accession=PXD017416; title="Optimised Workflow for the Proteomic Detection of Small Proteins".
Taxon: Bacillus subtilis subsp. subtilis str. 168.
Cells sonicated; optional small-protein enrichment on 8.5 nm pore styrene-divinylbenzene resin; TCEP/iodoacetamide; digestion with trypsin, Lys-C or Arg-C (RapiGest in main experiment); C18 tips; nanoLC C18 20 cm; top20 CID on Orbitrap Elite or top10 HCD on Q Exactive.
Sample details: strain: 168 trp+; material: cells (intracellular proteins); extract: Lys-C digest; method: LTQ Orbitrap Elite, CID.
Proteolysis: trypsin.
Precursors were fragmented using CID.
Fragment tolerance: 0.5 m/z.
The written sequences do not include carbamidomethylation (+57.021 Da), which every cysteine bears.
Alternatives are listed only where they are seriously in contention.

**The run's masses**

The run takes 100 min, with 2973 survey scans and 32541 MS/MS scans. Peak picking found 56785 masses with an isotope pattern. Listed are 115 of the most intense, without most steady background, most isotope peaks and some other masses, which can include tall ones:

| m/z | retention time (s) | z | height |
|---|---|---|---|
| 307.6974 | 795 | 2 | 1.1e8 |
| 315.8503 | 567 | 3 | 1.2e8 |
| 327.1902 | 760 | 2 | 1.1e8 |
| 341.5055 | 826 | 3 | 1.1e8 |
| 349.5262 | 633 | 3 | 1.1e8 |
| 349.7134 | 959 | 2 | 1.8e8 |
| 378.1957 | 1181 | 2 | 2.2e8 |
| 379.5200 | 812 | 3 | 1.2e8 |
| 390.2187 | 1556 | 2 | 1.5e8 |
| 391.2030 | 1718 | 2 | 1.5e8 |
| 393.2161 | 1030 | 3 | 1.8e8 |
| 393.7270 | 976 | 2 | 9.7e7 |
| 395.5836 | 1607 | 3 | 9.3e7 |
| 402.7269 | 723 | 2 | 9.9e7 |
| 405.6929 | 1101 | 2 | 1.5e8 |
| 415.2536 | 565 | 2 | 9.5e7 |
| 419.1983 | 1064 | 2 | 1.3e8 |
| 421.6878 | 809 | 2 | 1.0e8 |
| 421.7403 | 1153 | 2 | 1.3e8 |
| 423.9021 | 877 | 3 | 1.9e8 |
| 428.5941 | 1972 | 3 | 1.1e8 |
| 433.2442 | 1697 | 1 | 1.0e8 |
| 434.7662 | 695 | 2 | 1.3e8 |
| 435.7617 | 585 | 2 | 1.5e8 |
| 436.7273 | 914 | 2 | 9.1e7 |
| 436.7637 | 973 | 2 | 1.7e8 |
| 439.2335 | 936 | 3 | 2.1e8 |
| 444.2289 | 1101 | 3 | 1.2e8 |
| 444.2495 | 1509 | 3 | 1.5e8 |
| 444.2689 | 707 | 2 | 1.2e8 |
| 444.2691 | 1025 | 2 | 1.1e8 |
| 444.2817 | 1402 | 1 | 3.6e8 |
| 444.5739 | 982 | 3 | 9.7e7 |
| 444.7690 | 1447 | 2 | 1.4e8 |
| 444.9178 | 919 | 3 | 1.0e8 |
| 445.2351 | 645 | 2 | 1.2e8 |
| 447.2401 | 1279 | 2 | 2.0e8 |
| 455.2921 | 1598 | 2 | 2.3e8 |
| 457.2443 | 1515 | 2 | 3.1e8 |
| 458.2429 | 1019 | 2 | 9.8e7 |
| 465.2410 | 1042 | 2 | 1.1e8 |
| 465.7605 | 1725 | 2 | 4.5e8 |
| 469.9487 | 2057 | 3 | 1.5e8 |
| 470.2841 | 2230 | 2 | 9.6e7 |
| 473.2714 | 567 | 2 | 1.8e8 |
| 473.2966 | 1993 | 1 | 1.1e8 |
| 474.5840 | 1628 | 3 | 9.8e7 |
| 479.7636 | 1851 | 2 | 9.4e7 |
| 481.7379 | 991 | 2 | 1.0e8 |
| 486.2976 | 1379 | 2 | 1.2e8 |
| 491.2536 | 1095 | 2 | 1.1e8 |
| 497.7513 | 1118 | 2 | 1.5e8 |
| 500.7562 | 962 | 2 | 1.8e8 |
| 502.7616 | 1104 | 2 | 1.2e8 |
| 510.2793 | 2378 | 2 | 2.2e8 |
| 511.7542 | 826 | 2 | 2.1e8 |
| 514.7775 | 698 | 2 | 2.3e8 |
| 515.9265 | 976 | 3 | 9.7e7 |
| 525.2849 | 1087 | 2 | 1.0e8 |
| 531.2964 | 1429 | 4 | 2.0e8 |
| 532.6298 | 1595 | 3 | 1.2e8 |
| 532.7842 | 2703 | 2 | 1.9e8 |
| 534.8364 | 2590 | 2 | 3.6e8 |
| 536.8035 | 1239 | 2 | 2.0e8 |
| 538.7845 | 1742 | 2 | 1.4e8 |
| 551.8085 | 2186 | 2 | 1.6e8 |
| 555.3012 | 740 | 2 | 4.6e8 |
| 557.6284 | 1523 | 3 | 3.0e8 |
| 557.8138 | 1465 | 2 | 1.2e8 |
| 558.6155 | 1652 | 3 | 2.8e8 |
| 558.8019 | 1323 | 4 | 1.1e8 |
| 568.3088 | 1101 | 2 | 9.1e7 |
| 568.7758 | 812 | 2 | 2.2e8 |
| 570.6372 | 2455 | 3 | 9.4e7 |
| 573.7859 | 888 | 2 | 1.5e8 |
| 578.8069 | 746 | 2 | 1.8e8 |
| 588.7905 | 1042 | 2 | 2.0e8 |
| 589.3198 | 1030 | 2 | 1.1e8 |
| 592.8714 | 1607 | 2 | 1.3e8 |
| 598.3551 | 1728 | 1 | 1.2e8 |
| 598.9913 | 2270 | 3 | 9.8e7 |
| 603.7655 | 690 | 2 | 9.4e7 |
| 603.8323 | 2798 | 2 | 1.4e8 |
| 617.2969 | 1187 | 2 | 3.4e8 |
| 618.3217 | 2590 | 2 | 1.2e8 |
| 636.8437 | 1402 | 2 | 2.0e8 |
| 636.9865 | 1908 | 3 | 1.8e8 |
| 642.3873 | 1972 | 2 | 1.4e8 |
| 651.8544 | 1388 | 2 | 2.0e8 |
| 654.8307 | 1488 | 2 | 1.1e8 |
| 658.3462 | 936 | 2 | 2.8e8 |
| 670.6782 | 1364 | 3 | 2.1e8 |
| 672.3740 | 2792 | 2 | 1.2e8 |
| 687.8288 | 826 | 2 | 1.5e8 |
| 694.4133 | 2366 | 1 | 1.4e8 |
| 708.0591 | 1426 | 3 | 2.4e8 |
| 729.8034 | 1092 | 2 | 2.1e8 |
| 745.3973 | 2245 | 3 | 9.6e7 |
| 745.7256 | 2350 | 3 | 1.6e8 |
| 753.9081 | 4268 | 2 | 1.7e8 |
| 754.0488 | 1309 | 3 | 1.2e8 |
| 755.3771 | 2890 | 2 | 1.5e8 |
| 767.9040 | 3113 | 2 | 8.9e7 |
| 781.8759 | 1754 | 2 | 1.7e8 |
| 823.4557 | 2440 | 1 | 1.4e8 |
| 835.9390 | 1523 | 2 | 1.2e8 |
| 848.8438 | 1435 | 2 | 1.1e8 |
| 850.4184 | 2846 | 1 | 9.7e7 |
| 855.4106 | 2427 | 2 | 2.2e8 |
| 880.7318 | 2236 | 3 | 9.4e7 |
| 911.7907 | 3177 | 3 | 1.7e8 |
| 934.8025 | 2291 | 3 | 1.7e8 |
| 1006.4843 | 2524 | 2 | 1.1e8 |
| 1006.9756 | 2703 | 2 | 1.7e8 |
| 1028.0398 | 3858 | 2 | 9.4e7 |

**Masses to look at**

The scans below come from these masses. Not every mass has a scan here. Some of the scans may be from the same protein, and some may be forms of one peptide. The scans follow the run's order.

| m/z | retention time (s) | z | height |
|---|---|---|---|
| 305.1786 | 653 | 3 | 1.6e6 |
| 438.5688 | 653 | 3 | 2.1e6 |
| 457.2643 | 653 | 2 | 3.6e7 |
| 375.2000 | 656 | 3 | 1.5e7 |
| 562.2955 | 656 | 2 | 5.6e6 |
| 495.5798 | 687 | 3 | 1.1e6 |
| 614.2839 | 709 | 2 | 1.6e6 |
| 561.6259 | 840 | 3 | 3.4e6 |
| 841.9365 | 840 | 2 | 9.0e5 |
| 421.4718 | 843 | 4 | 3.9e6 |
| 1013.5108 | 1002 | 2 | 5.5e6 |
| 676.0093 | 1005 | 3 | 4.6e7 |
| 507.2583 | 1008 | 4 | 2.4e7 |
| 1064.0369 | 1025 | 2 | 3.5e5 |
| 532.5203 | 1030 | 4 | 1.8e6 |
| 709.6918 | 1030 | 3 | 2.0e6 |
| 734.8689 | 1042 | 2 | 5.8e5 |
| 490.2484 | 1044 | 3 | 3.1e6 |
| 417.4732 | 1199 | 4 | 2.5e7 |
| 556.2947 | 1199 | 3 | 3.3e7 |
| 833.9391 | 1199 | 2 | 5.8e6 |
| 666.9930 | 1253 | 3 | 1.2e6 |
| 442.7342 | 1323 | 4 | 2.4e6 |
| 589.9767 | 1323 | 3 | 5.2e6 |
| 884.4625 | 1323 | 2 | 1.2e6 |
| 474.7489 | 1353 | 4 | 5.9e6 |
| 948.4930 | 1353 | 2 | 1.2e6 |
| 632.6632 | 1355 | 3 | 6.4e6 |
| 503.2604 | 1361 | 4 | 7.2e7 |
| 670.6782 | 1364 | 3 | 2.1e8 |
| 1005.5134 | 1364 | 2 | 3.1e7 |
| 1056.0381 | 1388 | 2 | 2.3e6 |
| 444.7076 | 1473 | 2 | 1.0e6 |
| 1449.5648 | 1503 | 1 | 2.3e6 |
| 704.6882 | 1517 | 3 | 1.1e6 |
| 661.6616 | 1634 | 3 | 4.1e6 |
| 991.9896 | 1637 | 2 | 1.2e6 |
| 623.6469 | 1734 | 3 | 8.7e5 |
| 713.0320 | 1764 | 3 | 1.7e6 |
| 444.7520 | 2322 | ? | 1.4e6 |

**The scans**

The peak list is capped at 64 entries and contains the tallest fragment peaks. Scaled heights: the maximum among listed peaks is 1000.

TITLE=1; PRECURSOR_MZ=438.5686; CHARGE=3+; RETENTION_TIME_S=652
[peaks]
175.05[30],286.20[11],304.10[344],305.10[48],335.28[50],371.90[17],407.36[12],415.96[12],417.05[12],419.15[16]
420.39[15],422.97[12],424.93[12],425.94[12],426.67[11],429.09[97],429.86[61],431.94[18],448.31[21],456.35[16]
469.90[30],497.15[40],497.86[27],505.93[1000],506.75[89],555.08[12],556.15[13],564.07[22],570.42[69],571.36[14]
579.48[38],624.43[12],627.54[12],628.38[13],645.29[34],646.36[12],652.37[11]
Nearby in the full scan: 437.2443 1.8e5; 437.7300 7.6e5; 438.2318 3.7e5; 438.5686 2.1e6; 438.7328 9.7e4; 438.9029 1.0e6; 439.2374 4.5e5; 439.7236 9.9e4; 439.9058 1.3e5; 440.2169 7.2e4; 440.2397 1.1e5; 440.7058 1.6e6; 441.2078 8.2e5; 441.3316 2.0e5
Annotation:
175.05	y1 +R
304.10	y2 +Q(+0.98)
645.29	y5 +PED
579.48	y10^2
335.28	b6^2
448.31	b8^2 +PE
505.93	b9^2 +D
646.36	y5 M+1
Sequence: RSVIGRPEDQ(+0.98)R (0.99)
From: Large ribosomal subunit protein uL30 (rpmD, P19947)

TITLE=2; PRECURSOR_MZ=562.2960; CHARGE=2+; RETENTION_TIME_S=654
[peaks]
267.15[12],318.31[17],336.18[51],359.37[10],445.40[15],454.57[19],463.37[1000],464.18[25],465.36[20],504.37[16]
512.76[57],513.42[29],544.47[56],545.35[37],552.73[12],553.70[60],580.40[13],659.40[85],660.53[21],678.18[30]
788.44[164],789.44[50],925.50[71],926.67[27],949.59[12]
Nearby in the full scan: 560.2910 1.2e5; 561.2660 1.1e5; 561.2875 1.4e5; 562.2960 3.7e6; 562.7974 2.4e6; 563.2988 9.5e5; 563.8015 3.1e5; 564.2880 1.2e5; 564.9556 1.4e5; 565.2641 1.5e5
Annotation:
359.37	y3 +AIR
544.47	y5 +NA
659.40	y6 +D
788.44	y7 +E
925.50	y8 +H
463.37	y8^2
512.76	y9^2 +V
336.18	b3 +VVH
580.40	b5 +ED
949.59	b9
318.31	b3-18
660.53	y6 M+1
789.44	y7 M+1
926.67	y8 M+1
Sequence: VVHEDNAAIR (0.99)
From: Large ribosomal subunit protein uL30 (rpmD, P19947)

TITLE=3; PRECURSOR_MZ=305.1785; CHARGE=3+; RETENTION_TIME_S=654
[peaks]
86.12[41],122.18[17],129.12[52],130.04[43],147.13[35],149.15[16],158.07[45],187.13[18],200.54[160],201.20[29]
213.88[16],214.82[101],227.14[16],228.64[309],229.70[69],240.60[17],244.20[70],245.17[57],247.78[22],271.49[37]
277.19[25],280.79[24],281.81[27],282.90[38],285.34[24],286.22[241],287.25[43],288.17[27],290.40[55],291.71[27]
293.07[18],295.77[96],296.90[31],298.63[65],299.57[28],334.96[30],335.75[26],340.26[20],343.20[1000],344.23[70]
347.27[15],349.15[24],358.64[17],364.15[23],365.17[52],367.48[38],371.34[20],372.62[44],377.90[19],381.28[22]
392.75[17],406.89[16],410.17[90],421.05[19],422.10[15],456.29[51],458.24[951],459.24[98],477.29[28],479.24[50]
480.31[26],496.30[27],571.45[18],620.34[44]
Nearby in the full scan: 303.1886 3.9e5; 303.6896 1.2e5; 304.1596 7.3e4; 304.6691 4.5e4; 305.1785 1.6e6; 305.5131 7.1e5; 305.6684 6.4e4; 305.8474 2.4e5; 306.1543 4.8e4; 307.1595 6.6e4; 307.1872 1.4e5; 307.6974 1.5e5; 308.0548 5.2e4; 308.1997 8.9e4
Annotation:
458.24	y4
286.22	y5^2 +I
244.20	b2 +RS
343.20	b3 +V
456.29	b4 +I
228.64	b4^2
129.12	a1
86.12	Imm-L/I
459.24	y4 M+1
Sequence: RSVIGRPE (0.99)
From: Large ribosomal subunit protein uL30 (rpmD, P19947)

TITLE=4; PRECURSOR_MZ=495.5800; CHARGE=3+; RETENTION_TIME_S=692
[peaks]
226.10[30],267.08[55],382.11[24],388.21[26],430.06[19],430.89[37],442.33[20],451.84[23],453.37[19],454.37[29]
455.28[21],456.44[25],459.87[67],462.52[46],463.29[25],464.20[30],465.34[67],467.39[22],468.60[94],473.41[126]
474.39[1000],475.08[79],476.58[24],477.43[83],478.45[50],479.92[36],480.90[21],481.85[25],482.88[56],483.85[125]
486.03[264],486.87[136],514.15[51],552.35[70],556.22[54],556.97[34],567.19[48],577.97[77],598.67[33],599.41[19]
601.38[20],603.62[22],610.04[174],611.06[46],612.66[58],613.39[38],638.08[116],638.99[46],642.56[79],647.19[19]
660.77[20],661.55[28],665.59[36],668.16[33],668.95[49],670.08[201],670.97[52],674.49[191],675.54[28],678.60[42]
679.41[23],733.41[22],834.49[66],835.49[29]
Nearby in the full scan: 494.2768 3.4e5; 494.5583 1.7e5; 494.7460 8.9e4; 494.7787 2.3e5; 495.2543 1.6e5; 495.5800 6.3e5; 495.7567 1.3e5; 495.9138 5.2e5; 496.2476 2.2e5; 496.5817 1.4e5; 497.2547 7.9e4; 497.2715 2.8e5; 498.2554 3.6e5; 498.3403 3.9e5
Annotation:
610.04	y11^2
674.49	y12^2 +E
267.08	b2 +HE
382.11	b3 +D
567.19	b5 +NA
638.08	b6 +A
670.08	b12^2
638.99	b6 M+1
Sequence: HEDNAAIRGM(+15.99)INK (0.99)
From: Large ribosomal subunit protein uL30 (rpmD, P19947)

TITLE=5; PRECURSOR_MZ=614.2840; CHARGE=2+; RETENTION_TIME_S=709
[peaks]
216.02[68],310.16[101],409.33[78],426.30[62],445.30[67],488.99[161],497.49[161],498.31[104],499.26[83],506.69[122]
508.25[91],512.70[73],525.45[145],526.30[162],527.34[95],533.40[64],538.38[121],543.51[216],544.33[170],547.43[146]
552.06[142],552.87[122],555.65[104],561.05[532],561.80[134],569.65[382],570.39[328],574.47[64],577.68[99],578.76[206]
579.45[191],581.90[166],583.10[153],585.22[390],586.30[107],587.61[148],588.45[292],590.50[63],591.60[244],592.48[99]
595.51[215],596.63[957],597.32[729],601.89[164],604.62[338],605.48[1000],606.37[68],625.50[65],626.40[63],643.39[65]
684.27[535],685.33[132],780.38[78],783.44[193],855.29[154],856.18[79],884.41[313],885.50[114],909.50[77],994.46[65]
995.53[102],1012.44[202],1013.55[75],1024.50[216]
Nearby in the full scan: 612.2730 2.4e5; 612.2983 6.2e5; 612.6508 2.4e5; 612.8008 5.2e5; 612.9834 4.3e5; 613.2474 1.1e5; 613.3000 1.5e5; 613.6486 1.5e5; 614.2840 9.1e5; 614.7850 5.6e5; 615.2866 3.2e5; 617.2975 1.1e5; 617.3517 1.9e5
Annotation:
585.22	y5
684.27	y6 +V
783.44	y7 +V
884.41	y8 +T
1012.44	y9 +Q
506.69	y9^2
216.02	b2 +TN
445.30	b4 +QT
643.39	b6 +VV
780.38	b7 +H
909.50	b8 +E
1024.50	b9 +D
512.70	b9^2
994.46	y9-18
526.30	b5-18
605.48	precursor-18^2
586.30	y5 M+1
685.33	y6 M+1
885.50	y8 M+1
1013.55	y9 M+1
Sequence: TNQTVVHEDNA (0.99)
From: Large ribosomal subunit protein uL30 (rpmD, P19947)

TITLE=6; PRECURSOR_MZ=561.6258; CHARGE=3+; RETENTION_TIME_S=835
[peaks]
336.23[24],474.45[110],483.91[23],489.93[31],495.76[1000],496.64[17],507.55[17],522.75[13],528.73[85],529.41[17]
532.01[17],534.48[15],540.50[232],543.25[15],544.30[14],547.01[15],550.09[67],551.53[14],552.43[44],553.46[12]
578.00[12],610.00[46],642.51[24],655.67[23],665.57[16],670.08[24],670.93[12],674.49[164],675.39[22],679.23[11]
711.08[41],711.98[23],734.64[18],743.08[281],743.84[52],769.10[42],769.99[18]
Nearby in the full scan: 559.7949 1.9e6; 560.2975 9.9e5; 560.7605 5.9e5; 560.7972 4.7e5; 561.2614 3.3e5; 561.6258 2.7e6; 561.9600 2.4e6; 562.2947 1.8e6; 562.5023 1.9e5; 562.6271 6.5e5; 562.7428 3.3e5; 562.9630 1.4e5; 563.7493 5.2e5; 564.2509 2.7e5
Against scan 4, this peptide measures about 198.14 Da heavier. Recurring here: scan 4's y11^2 and y12^2. Moved by the same mass, divided by the ion's charge: that scan's b12^2 to 769.10 (b14^2 here).
Annotation:
552.43	y10^2
610.00	y11^2 +D
674.49	y12^2 +E
743.08	y13^2 +H
528.73	y14^3 +V
336.23	b3 +VVH
769.10	b14^2
495.76	y9^2 or y13^3
Sequence: VVHEDNAAIRGM(+15.99)INK (0.99)
From: Large ribosomal subunit protein uL30 (rpmD, P19947)

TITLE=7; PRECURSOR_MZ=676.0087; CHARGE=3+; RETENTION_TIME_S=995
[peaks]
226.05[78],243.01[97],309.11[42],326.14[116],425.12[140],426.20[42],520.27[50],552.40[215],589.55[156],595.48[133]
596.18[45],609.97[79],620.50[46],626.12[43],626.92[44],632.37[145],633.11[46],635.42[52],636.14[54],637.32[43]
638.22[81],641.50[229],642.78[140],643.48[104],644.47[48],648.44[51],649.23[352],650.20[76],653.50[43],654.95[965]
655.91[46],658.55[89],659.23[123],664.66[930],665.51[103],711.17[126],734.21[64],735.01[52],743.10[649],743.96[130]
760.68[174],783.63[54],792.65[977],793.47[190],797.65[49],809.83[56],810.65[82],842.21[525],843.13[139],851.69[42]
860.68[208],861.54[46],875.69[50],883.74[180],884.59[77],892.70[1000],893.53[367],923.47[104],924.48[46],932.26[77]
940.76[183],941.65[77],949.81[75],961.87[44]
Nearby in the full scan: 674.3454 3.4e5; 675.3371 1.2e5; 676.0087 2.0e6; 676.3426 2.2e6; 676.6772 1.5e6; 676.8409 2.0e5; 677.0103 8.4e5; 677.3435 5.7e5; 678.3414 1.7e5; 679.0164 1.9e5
Against scan 6, the neutral mass is about 343.15 Da heavier. Shared peaks include that scan's y10^2, y11^2 and y13^2. Moved by the same mass, divided by the ion's charge: scan 6's b14^2 to 940.76 (b17^2 here).
Annotation:
552.40	y10^2
609.97	y11^2 +D
743.10	y13^2 +HE
792.65	y14^2 +V
842.21	y15^2 +V
892.70	y16^2 +T
595.48	y16^3
243.01	b2 +NQ
923.47	b8
940.76	b17^2
226.05	b2-17
326.14	b3-18
425.12	b4-18
589.55	b16^3 or y16-18^3
883.74	b16^2 or y16-18^2
924.48	b8 M+1
Sequence: NQTVVHEDNAAIRGM(+15.99)INK (0.99)
From: Large ribosomal subunit protein uL30 (rpmD, P19947)

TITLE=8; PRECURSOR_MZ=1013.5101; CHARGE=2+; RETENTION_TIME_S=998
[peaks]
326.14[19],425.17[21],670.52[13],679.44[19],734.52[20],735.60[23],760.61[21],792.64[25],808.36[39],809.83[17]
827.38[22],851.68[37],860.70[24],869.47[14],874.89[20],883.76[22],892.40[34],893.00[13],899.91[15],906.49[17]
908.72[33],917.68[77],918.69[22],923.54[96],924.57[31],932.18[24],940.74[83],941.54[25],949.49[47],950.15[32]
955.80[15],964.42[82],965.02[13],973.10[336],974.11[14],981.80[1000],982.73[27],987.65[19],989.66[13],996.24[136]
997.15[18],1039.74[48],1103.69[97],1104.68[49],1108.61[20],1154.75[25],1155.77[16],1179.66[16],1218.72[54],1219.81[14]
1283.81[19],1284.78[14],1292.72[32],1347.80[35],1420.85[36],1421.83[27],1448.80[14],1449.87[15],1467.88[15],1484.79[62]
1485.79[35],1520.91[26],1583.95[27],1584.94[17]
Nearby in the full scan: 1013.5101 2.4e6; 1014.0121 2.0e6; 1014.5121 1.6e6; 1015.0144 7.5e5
Same neutral mass as scan 7, at another charge and at about the same time. The peaks in common include scan 7's b8, b17^2 and y14^2.
Annotation:
734.52	y6
1103.69	y10
1218.72	y11 +D
1347.80	y12 +E
1484.79	y13 +H
1583.95	y14 +V
792.64	y14^2
679.44	b6
808.36	b7 +E
923.54	b8 +D
1108.61	b10 +NA
1179.66	b11 +A
1292.72	b12 +I
1448.80	b13 +R
940.74	b17^2
425.17	b4-18
906.49	b8-17
1420.85	a13
924.57	b8 M+1
1104.68	y10 M+1
1219.81	y11 M+1
1449.87	b13 M+1
1485.79	y13 M+1
1584.94	y14 M+1
Sequence: NQTVVHEDNAAIRGM(+15.99)INK (0.99)
From: Large ribosomal subunit protein uL30 (rpmD, P19947)

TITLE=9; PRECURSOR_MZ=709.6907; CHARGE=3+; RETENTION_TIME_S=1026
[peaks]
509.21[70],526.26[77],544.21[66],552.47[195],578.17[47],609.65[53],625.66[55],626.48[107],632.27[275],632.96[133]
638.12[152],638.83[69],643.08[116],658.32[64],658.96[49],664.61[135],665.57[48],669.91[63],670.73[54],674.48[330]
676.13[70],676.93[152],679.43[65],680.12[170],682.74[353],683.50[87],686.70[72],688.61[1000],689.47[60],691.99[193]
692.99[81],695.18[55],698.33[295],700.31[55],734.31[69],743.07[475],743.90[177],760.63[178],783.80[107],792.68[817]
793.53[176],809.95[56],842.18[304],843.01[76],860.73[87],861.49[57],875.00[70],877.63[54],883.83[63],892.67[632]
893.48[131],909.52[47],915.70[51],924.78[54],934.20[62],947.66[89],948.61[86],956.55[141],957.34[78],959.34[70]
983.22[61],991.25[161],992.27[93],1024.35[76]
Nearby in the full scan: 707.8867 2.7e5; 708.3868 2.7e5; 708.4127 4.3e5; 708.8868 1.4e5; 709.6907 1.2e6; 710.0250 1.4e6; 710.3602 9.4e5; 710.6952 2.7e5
Against scan 8, this peptide measures about 101.04 Da heavier. The peaks in common include that scan's y14^2. Shifted by that mass, divided by the ion's charge: scan 8's b7 to 909.52 (b8 here), b8 to 1024.35 (b9 here), b17^2 to 991.25 (b18^2 here).
Annotation:
578.17	y5
552.47	y10^2
674.48	y12^2 +ED
743.07	y13^2 +H
792.68	y14^2 +V
842.18	y15^2 +V
892.67	y16^2 +T
956.55	y17^2 +Q
638.12	y17^3
544.21	b5
909.52	b8 +VHE
1024.35	b9 +D
991.25	b18^2
526.26	b5-18
688.61	b13-18^2
Sequence: TNQTVVHEDNAAIRGM(+15.99)INK (0.99)
From: Large ribosomal subunit protein uL30 (rpmD, P19947)

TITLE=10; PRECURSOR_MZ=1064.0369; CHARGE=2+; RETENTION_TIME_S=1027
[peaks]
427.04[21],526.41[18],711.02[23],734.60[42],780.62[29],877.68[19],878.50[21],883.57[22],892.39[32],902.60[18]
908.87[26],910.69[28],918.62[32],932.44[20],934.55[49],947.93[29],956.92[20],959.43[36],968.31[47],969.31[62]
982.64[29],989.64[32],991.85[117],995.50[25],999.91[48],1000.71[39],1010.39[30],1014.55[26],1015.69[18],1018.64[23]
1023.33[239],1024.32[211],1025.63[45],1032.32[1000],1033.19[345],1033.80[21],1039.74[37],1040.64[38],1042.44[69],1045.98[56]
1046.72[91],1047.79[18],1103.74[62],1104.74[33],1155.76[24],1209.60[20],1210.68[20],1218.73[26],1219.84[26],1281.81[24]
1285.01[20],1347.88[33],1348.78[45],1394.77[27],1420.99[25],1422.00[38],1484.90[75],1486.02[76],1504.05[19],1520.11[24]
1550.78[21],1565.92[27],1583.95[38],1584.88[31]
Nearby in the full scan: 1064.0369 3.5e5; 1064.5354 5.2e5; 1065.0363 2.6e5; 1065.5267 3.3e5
Against scan 8, the neutral mass is about 101.05 Da heavier. The peaks in common include scan 8's y6, y10, y11, y12, y13 and y14. Shifted by that mass: scan 8's b6 to 780.62 (b7 here), b10 to 1209.60 (b11 here).
Annotation:
734.60	y6
918.62	y8 +AI
989.64	y9 +A
1103.74	y10 +N
1218.73	y11 +D
1347.88	y12 +E
1484.90	y13 +H
1583.95	y14 +V
780.62	b7
1209.60	b11
1565.92	y14-18
526.41	b5-18
1104.74	y10 M+1
1486.02	y13 M+1
1584.88	y14 M+1
Sequence: TNQTVVHEDNAAIRGM(+15.99)INK (0.99)
From: Large ribosomal subunit protein uL30 (rpmD, P19947)

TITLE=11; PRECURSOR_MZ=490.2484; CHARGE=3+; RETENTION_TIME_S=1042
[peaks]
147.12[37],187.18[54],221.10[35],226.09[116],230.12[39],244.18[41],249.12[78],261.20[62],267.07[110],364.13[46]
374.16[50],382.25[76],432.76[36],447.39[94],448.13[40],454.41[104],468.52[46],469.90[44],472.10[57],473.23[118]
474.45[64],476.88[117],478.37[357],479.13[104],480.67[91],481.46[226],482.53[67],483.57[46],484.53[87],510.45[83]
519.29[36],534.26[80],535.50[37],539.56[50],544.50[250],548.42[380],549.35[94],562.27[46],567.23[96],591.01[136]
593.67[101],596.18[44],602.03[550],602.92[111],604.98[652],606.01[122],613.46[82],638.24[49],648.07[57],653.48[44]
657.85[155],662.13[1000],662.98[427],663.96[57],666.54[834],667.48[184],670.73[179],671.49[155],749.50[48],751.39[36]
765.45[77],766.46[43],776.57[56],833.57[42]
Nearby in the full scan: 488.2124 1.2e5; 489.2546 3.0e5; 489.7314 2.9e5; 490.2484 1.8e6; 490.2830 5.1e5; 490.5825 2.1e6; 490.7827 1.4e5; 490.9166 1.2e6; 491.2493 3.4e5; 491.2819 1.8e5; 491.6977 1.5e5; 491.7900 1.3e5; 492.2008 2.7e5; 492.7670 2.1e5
Relative to scan 4, this peptide measures about 15.99 Da lighter. Recurring here: that scan's b2, b3, b5 and b6. Shifted by that mass, divided by the ion's charge: scan 4's b12^2 to 662.13, y11^2 to 602.03, y12^2 to 666.54.
Annotation:
147.12	y1 +K
261.20	y2 +N
374.16	y3 +I
562.27	y5 +GM
544.50	y10^2
602.03	y11^2 +D
666.54	y12^2 +E
267.07	b2 +HE
382.25	b3 +D
567.23	b5 +NA
638.24	b6 +A
751.39	b7 +I
454.41	b8^2 +R
548.42	b10^2 +GM
604.98	b11^2 +I
662.13	b12^2 +N
364.13	b3-18
484.53	precursor-18^3
Sequence: HEDNAAIRGMINK (0.99)
From: Large ribosomal subunit protein uL30 (rpmD, P19947)

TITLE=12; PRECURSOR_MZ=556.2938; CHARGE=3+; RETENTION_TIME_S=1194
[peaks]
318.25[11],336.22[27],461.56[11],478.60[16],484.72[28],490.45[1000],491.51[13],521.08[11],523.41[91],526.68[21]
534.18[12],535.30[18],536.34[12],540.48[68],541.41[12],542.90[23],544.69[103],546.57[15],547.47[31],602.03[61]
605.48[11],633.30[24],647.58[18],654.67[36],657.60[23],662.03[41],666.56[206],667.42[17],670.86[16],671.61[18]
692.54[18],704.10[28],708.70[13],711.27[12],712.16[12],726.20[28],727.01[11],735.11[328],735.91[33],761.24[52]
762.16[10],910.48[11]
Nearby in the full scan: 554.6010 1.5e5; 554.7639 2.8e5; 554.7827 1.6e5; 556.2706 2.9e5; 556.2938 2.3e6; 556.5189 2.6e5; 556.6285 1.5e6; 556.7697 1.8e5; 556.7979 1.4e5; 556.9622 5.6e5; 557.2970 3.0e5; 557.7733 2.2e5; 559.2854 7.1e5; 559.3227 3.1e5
Against scan 6, the neutral mass is about 16.00 Da lighter. Recurring here: scan 6's b3. Shifted by that mass, divided by the ion's charge: scan 6's b14^2 to 761.24, y11^2 to 602.03, y12^2 to 666.56, y13^2 to 735.11, y14^3 to 523.41.
Annotation:
602.03	y11^2
666.56	y12^2 +E
735.11	y13^2 +H
490.45	y13^3
523.41	y14^3 +V
336.22	b3 +VVH
704.10	b13^2
761.24	b14^2 +N
Sequence: VVHEDNAAIRGMINK (0.99)
From: Large ribosomal subunit protein uL30 (rpmD, P19947)

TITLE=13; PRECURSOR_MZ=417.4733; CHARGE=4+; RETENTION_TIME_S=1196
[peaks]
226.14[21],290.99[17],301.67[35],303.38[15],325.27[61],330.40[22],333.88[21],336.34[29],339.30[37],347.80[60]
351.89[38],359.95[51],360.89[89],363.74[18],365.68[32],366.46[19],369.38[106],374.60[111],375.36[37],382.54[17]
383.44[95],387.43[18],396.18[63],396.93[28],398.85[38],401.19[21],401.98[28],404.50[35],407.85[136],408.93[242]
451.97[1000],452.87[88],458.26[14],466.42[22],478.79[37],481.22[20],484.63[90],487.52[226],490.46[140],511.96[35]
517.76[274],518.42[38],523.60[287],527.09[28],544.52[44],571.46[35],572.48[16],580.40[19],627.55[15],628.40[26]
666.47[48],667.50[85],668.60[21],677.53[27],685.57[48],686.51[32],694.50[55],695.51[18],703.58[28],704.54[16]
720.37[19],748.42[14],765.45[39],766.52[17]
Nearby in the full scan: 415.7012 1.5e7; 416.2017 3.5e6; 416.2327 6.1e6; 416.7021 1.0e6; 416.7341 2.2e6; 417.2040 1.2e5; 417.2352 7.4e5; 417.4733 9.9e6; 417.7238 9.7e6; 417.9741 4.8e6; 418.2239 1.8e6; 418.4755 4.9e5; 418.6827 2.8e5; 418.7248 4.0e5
The same neutral mass as scan 12, at another charge and at about the same time. Recurring here: scan 12's b3, y13^3 and y14^3.
Annotation:
451.97	y8^2
487.52	y9^2 +A
490.46	y13^3
523.60	y14^3 +V
336.34	b3 +VVH
694.50	b6 +EDN
765.45	b7 +A
383.44	b7^2
369.38	b10^3 +AIR
374.60	b7-18^2 or y3
695.51	b6 M+1
766.52	b7 M+1
Sequence: VVHEDNAAIRGMINK (0.99)
From: Large ribosomal subunit protein uL30 (rpmD, P19947)

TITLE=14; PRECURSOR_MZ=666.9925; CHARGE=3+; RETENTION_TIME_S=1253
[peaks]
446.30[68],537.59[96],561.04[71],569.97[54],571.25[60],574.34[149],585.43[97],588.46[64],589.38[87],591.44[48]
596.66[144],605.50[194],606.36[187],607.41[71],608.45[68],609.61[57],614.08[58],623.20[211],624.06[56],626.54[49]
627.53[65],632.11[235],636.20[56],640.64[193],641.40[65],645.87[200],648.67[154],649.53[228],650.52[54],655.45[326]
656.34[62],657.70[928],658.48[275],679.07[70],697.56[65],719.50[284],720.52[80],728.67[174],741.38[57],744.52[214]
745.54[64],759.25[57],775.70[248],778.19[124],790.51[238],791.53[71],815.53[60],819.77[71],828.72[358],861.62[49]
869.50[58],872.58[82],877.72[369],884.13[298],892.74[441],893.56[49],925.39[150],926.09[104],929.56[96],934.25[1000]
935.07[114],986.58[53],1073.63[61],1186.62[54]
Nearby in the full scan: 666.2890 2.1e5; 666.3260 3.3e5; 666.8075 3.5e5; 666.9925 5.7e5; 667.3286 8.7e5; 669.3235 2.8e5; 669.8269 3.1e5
Against scan 9, the neutral mass is about 128.09 Da lighter. Moved by the same mass, divided by the ion's charge: that scan's y13^2 to 679.07 (y12^2 here), y14^2 to 728.67 (y13^2 here), y15^2 to 778.19 (y14^2 here), y16^2 to 828.72 (y15^2 here), y17^2 to 892.74 (y16^2 here).
Annotation:
719.50	y6
790.51	y7 +A
861.62	y8 +A
679.07	y12^2
728.67	y13^2 +V
778.19	y14^2 +V
828.72	y15^2 +T
892.74	y16^2 +Q
569.97	b10^2
605.50	b11^2 +A
697.56	b13^2 +AI
775.70	b14^2 +R
877.72	b16^2 +GM(+15.99)
585.43	b16^3
934.25	b17^2 +I
623.20	b17^3
632.11	b12-18^2
720.52	y6 M+1
791.53	y7 M+1
Sequence: TNQTVVHEDNAAIRGM(+15.99)IN (0.99)
From: Large ribosomal subunit protein uL30 (rpmD, P19947)

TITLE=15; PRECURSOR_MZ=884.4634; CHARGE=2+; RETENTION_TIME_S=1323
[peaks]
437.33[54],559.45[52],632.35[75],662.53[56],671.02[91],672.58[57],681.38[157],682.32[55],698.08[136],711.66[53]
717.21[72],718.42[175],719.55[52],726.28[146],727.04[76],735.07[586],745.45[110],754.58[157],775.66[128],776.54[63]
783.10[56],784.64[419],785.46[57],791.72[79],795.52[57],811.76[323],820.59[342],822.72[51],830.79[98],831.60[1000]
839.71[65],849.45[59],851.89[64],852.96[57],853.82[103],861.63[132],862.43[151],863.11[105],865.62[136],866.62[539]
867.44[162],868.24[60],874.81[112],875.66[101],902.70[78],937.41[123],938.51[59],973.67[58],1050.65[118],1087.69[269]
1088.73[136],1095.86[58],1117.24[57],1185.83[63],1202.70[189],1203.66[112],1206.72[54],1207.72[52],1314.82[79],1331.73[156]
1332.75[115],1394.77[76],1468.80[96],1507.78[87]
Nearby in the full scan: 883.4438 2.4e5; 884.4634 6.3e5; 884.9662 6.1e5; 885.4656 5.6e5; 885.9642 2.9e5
Compared with scan 13, this peptide measures about 101.05 Da heavier. Shifted by that mass: scan 13's b3 to 437.33 (b4 here), b6 to 795.52 (b7 here), b7 to 866.62 (b8 here).
Annotation:
718.42	y6
831.60	y7 +I
902.70	y8 +A
973.67	y9 +A
1087.69	y10 +N
1202.70	y11 +D
1331.73	y12 +E
1468.80	y13 +H
735.07	y13^2
784.64	y14^2 +V
437.33	b4
681.38	b6 +ED
795.52	b7 +N
866.62	b8 +A
937.41	b9 +A
1050.65	b10 +I
1206.72	b11 +R
632.35	b12^2 +G
1394.77	b13 +M
698.08	b13^2
1507.78	b14 +I
754.58	b14^2
811.76	b15^2 +N
775.66	y14-18^2
849.45	b8-17
682.32	b6 M+1
719.55	y6 M+1
867.44	b8 M+1
938.51	b9 M+1
1088.73	y10 M+1
1203.66	y11 M+1
1207.72	b11 M+1
1332.75	y12 M+1
Sequence: TVVHEDNAAIRGMINK (0.99)
From: Large ribosomal subunit protein uL30 (rpmD, P19947)

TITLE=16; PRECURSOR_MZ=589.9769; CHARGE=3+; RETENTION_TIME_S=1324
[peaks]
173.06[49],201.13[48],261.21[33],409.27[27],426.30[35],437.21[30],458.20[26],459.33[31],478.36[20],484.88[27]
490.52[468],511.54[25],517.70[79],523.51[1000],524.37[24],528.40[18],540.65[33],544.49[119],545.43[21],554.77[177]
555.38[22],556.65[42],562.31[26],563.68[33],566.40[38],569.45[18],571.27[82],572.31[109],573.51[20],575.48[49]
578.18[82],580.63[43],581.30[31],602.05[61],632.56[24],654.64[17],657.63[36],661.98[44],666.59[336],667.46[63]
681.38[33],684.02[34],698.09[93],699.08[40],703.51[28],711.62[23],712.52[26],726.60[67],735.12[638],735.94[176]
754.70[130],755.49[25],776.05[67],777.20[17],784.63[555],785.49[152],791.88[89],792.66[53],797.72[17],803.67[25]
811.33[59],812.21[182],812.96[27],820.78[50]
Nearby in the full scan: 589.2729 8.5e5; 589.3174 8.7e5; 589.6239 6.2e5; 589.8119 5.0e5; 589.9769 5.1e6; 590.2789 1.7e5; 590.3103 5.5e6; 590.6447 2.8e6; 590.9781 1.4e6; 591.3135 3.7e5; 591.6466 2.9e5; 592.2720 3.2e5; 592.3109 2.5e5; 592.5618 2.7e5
Same neutral mass as scan 15, at another charge and at about the same time. The peaks in common include scan 15's b4, b6, b13^2, b14^2, y13^2 and y14^2.
Annotation:
261.21	y2 +NK
562.31	y5 +GMI
544.49	y10^2
666.59	y12^2 +ED
735.12	y13^2 +H
490.52	y13^3
784.63	y14^2 +V
523.51	y14^3
201.13	b2 +TV
437.21	b4 +VH
566.40	b5 +E
681.38	b6 +D
698.09	b13^2
754.70	b14^2 +I
Sequence: TVVHEDNAAIRGMINK (0.99)
From: Large ribosomal subunit protein uL30 (rpmD, P19947)

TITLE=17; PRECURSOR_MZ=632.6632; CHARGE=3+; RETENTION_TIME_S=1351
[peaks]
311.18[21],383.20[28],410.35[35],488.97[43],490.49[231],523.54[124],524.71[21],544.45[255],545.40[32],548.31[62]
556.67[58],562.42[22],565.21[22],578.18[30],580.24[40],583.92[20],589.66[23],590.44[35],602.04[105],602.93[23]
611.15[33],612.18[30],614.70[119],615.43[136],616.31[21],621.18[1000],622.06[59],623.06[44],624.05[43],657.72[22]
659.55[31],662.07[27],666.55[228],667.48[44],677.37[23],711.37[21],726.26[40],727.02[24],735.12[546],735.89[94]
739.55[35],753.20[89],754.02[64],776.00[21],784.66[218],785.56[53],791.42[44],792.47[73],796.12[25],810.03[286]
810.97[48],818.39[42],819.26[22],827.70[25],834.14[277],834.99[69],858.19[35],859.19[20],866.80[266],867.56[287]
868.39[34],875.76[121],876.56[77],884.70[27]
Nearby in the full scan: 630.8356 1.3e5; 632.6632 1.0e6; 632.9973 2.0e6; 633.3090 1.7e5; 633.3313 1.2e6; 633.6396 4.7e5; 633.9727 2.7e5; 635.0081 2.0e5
Relative to scan 15, this peptide measures about 128.06 Da heavier. The peaks in common include that scan's y13^2 and y14^2. Moved by the same mass: scan 15's b4 to 565.21 (b5 here).
Annotation:
562.42	y5
544.45	y10^2
602.04	y11^2 +D
666.55	y12^2 +E
735.12	y13^2 +H
490.49	y13^3
784.66	y14^2 +V
523.54	y14^3
834.14	y15^2 +V
565.21	b5
875.76	b16^2 or y16-18^2
Sequence: QTVVHEDNAAIRGMINK (0.99)
From: Large ribosomal subunit protein uL30 (rpmD, P19947)

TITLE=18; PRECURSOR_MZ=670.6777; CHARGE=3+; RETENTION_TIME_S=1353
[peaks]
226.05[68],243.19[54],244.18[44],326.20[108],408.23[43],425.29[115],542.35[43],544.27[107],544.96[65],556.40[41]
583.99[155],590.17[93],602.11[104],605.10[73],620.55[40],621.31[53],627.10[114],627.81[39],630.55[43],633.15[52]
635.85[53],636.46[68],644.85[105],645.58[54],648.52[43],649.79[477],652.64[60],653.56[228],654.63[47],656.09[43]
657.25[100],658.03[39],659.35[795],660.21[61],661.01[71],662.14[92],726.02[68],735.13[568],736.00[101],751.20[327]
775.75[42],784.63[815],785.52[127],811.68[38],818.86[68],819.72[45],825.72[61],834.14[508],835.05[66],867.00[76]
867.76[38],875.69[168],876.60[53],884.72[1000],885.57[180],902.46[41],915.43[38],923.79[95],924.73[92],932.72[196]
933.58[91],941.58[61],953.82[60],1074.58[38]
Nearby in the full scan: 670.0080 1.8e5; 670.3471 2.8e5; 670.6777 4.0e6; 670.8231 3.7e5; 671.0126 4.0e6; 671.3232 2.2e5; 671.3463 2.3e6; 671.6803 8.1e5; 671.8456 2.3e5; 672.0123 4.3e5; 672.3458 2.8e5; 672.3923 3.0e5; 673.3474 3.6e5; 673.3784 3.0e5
Compared with scan 7, this peptide measures about 15.99 Da lighter. Moved by the same mass, divided by the ion's charge: scan 7's b17^2 to 932.72, y11^2 to 602.11, y13^2 to 735.13, y14^2 to 784.63, y15^2 to 834.14.
Annotation:
902.46	y8
602.11	y11^2 +DNA
735.13	y13^2 +HE
784.63	y14^2 +V
834.14	y15^2 +V
884.72	y16^2 +T
542.35	b5
818.86	b15^2
932.72	b17^2 +IN
657.25	y12-18^2
226.05	b2-17
326.20	b3-18
425.29	b4-18
544.27	y10^2 or y5-18
583.99	b16^3 or y16-18^3
590.17	b11^2 or y16^3
875.69	b16^2 or y16-18^2
Sequence: NQTVVHEDNAAIRGMINK (0.99)
From: Large ribosomal subunit protein uL30 (rpmD, P19947)

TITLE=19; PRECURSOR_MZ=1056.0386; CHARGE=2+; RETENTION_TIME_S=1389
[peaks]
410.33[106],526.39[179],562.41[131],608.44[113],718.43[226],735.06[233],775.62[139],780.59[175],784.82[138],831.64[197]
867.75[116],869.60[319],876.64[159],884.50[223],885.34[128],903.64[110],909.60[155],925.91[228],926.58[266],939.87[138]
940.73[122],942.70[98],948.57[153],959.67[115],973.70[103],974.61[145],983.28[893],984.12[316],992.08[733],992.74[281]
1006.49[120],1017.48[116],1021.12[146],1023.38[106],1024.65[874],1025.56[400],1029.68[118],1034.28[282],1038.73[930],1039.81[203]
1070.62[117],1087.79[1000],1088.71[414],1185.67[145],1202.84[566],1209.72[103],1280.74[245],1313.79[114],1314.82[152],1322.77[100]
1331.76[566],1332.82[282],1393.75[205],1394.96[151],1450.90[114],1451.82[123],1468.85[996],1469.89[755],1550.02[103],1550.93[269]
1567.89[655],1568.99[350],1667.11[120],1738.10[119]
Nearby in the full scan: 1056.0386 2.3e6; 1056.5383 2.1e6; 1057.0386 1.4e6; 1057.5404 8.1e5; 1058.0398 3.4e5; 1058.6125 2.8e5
Against scan 9, this peptide measures about 15.99 Da lighter. The peaks in common include scan 9's b8 and b9. Moved by the same mass, divided by the ion's charge: scan 9's b18^2 to 983.28, y5 to 562.41, y13^2 to 735.06, y14^2 to 784.82, y17^2 to 948.57.
Annotation:
562.41	y5
718.43	y6 +R
831.64	y7 +I
973.70	y9 +AA
1087.79	y10 +N
1202.84	y11 +D
1331.76	y12 +E
1468.85	y13 +H
735.06	y13^2
1567.89	y14 +V
784.82	y14^2
1667.11	y15 +V
948.57	y17^2 +QT
780.59	b7
909.60	b8 +E
1024.65	b9 +D
1209.72	b11 +NA
1280.74	b12 +A
1393.75	b13 +I
1738.10	b16 +RGM
869.60	b16^2
983.28	b18^2 +IN
1185.67	y11-17
1313.79	y12-18
1451.82	y13-17
1550.93	y14-17
526.39	b5-18
1006.49	b9-18
775.62	b14^2 or y14-18^2
884.50	y16^2 or y8-18
1025.56	b9 M+1
1088.71	y10 M+1
1332.82	y12 M+1
1469.89	y13 M+1
1568.99	y14 M+1
Sequence: TNQTVVHEDNAAIRGMINK (0.99)
From: Large ribosomal subunit protein uL30 (rpmD, P19947)

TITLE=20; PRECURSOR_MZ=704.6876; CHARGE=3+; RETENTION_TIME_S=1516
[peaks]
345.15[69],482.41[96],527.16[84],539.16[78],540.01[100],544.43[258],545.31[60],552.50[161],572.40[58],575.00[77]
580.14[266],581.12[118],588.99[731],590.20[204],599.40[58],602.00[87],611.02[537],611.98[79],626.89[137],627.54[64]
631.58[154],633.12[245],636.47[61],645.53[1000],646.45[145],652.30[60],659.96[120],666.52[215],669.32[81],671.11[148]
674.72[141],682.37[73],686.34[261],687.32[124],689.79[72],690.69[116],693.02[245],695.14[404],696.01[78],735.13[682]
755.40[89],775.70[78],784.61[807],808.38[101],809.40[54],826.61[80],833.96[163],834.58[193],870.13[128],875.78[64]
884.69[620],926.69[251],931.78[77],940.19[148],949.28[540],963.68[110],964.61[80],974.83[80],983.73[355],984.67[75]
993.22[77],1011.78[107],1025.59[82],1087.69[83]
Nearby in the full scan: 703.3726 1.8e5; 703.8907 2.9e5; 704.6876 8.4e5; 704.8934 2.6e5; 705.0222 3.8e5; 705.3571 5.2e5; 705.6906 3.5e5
Against scan 19, this peptide measures about 0.98 Da heavier. The peaks in common include that scan's b18^2, y10, y13^2 and y14^2.
Annotation:
1087.69	y10
544.43	y10^2
602.00	y11^2 +D
666.52	y12^2 +E
735.13	y13^2 +H
784.61	y14^2 +V
833.96	y15^2 +V
884.69	y16^2 +T
949.28	y17^2 +Q(+0.98)
671.11	y18^3 +N
345.15	b3 +TNQ(+0.98)
1025.59	b9
870.13	b16^2
926.69	b17^2 +I
983.73	b18^2 +N
527.16	b5-18
633.12	y17^3 or b12-17^2
Sequence: TNQ(+0.98)TVVHEDNAAIRGMINK (0.80) / TN(+0.98)QTVVHEDNAAIRGMINK (0.15)
Too few site-determining ions to place the modification firmly.
From: Large ribosomal subunit protein uL30 (rpmD, P19947)

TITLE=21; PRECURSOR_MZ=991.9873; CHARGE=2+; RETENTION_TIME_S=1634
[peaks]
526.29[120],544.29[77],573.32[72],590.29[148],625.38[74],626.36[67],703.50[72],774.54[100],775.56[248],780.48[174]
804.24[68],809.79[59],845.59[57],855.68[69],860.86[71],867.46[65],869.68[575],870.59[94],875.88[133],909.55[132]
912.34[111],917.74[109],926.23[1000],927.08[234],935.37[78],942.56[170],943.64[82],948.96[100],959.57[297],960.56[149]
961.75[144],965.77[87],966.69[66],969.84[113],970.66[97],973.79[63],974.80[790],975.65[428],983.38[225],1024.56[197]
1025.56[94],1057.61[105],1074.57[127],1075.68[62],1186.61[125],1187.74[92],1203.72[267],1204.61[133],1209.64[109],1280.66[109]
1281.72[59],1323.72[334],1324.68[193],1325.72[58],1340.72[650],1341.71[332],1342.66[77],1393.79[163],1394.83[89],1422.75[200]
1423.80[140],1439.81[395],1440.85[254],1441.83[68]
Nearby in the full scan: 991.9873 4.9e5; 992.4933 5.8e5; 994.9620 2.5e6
Against scan 14, this peptide measures about 16.00 Da lighter. Shared peaks include that scan's b14^2. Shifted by that mass, divided by the ion's charge: that scan's b16^2 to 869.68, b17^2 to 926.23, y6 to 703.50, y7 to 774.54, y8 to 845.59.
Annotation:
590.29	y5
703.50	y6 +I
774.54	y7 +A
845.59	y8 +A
959.57	y9 +N
1074.57	y10 +D
1203.72	y11 +E
1340.72	y12 +H
1439.81	y13 +V
544.29	b5
780.48	b7 +VH
909.55	b8 +E
1024.56	b9 +D
1209.64	b11 +NA
1280.66	b12 +A
1393.79	b13 +I
775.56	b14^2 +R
869.68	b16^2 +GM
926.23	b17^2 +I
573.32	y5-17
942.56	y9-17
1057.61	y10-17
1186.61	y11-17
1323.72	y12-17
1422.75	y13-17
526.29	b5-18
625.38	b6-18
943.64	y9-17 M+1
960.56	y9 M+1
1025.56	b9 M+1
1075.68	y10 M+1
1187.74	y11-17 M+1
1204.61	y11 M+1
1281.72	b12 M+1
1324.68	y12-17 M+1
1341.71	y12 M+1
1394.83	b13 M+1
1423.80	y13-17 M+1
1440.85	y13 M+1
Sequence: TNQTVVHEDNAAIRGMIN (0.99)
From: Large ribosomal subunit protein uL30 (rpmD, P19947)

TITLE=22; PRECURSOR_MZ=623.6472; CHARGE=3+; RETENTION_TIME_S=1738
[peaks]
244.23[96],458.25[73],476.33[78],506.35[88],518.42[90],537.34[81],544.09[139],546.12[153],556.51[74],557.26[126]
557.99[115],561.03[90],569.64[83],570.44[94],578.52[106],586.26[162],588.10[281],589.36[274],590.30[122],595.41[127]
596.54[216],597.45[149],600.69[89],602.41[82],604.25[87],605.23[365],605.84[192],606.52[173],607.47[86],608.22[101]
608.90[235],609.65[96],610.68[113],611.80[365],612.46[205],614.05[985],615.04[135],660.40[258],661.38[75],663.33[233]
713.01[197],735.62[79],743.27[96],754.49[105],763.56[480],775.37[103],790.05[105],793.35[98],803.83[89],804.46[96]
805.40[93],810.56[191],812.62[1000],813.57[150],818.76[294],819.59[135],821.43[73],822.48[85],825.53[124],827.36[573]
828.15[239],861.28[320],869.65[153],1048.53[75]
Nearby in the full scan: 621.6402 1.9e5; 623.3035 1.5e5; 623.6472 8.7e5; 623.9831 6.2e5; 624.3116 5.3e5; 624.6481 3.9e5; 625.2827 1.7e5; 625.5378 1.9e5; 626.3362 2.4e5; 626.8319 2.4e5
Compared with scan 21, this peptide measures about 114.04 Da lighter. Shared peaks include that scan's b5, b14^2 and b16^2. Moved by the same mass: scan 21's y5 to 476.33 (y4 here), y6 to 589.36 (y5 here), y7 to 660.40 (y6 here).
Annotation:
476.33	y4
589.36	y5 +I
660.40	y6 +A
614.05	y11^2
663.33	y12^2 +V
713.01	y13^2 +V
763.56	y14^2 +T
827.36	y15^2 +Q
544.09	b5
605.23	b11^2
775.37	b14^2 +AIR
803.83	b15^2 +G
869.65	b16^2 +M
458.25	y4-18
590.30	y5 M+1
661.38	y6 M+1
Sequence: TNQTVVHEDNAAIRGMI (0.99)
From: Large ribosomal subunit protein uL30 (rpmD, P19947)

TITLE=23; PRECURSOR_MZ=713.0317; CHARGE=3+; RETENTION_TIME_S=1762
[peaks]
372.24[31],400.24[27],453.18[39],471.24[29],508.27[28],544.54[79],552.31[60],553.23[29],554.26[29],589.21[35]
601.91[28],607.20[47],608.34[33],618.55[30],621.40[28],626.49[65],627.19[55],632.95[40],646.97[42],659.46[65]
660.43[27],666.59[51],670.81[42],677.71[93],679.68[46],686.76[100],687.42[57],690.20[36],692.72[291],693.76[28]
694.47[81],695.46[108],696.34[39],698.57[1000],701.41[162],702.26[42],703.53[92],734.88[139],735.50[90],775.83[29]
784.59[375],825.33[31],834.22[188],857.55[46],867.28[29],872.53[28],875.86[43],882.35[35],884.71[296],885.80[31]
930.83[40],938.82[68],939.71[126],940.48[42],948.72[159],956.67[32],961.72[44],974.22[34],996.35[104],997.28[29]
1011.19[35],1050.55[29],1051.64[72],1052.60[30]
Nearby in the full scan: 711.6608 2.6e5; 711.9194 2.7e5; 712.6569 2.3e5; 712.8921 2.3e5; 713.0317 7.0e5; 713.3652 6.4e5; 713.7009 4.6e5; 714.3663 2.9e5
Compared with scan 19, the neutral mass is about 26.01 Da heavier. Shared peaks include that scan's y13^2, y14^2 and y17^2. Shifted by that mass, divided by the ion's charge: scan 19's b9 to 1050.55, b18^2 to 996.35.
Annotation:
601.91	y11^2
734.88	y13^2 +HE
784.59	y14^2 +V
834.22	y15^2 +V
884.71	y16^2 +T
948.72	y17^2 +Q
471.24	b4
1050.55	b9
996.35	b18^2
552.31	b5-18
701.41	y6-17 or b13-18^2
Sequence: (+26.02)-TNQTVVHEDNAAIRGMINK (0.75) / anything else (0.25)
From: Large ribosomal subunit protein uL30 (rpmD, P19947), if the peptide is right

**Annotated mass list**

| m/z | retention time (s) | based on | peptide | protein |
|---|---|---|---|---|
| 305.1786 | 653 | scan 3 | RSVIGRPE | rpmD |
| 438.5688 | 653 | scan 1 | RSVIGRPEDQ(+0.98)R | rpmD |
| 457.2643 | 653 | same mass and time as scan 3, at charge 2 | RSVIGRPE | rpmD |
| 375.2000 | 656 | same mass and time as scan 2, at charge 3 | VVHEDNAAIR | rpmD |
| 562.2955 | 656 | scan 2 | VVHEDNAAIR | rpmD |
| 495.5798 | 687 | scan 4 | HEDNAAIRGM(+15.99)INK | rpmD |
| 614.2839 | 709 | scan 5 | TNQTVVHEDNA | rpmD |
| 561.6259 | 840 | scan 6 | VVHEDNAAIRGM(+15.99)INK | rpmD |
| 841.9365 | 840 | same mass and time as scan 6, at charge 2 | VVHEDNAAIRGM(+15.99)INK | rpmD |
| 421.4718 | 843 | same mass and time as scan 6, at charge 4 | VVHEDNAAIRGM(+15.99)INK | rpmD |
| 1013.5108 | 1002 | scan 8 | NQTVVHEDNAAIRGM(+15.99)INK | rpmD |
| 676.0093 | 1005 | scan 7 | NQTVVHEDNAAIRGM(+15.99)INK | rpmD |
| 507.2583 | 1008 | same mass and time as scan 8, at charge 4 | NQTVVHEDNAAIRGM(+15.99)INK | rpmD |
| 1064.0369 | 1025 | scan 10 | TNQTVVHEDNAAIRGM(+15.99)INK | rpmD |
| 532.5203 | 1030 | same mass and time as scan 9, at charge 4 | TNQTVVHEDNAAIRGM(+15.99)INK | rpmD |
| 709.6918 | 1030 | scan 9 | TNQTVVHEDNAAIRGM(+15.99)INK | rpmD |
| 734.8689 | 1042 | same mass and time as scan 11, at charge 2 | HEDNAAIRGMINK | rpmD |
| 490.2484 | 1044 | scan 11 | HEDNAAIRGMINK | rpmD |
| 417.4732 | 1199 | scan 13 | VVHEDNAAIRGMINK | rpmD |
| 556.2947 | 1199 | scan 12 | VVHEDNAAIRGMINK | rpmD |
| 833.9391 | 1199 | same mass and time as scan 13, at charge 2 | VVHEDNAAIRGMINK | rpmD |
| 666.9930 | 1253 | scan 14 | TNQTVVHEDNAAIRGM(+15.99)IN | rpmD |
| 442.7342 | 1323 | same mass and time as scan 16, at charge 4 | TVVHEDNAAIRGMINK | rpmD |
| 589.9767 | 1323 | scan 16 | TVVHEDNAAIRGMINK | rpmD |
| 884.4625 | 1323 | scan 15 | TVVHEDNAAIRGMINK | rpmD |
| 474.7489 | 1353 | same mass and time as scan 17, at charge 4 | QTVVHEDNAAIRGMINK | rpmD |
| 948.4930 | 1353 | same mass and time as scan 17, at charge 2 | QTVVHEDNAAIRGMINK | rpmD |
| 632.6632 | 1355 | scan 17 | QTVVHEDNAAIRGMINK | rpmD |
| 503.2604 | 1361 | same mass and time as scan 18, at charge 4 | NQTVVHEDNAAIRGMINK | rpmD |
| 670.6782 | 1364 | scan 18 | NQTVVHEDNAAIRGMINK | rpmD |
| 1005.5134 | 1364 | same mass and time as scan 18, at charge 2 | NQTVVHEDNAAIRGMINK | rpmD |
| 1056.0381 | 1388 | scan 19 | TNQTVVHEDNAAIRGMINK | rpmD |
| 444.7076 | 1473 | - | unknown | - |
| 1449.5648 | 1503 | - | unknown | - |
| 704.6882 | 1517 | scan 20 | TNQ(+0.98)TVVHEDNAAIRGMINK (site uncertain) | rpmD |
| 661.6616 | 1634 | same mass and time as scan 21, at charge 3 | TNQTVVHEDNAAIRGMIN | rpmD |
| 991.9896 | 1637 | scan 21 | TNQTVVHEDNAAIRGMIN | rpmD |
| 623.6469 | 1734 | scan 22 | TNQTVVHEDNAAIRGMI | rpmD |
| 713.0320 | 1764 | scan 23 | (+26.02)-TNQTVVHEDNAAIRGMINK (uncertain) | rpmD, if the peptide is right |
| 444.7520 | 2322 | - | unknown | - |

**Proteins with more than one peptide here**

- Scans 1, 2, 3, 4, 5, 6, 7, 8, 9, 10, 11, 12, 13, 14, 15, 16, 17, 18, 19, 20, 21 and 22: 12 peptides of Large ribosomal subunit protein uL30 (rpmD, P19947). These scans cover residues 10-20 and 31-49 of its 59 residues. Scan 23 may belong here too.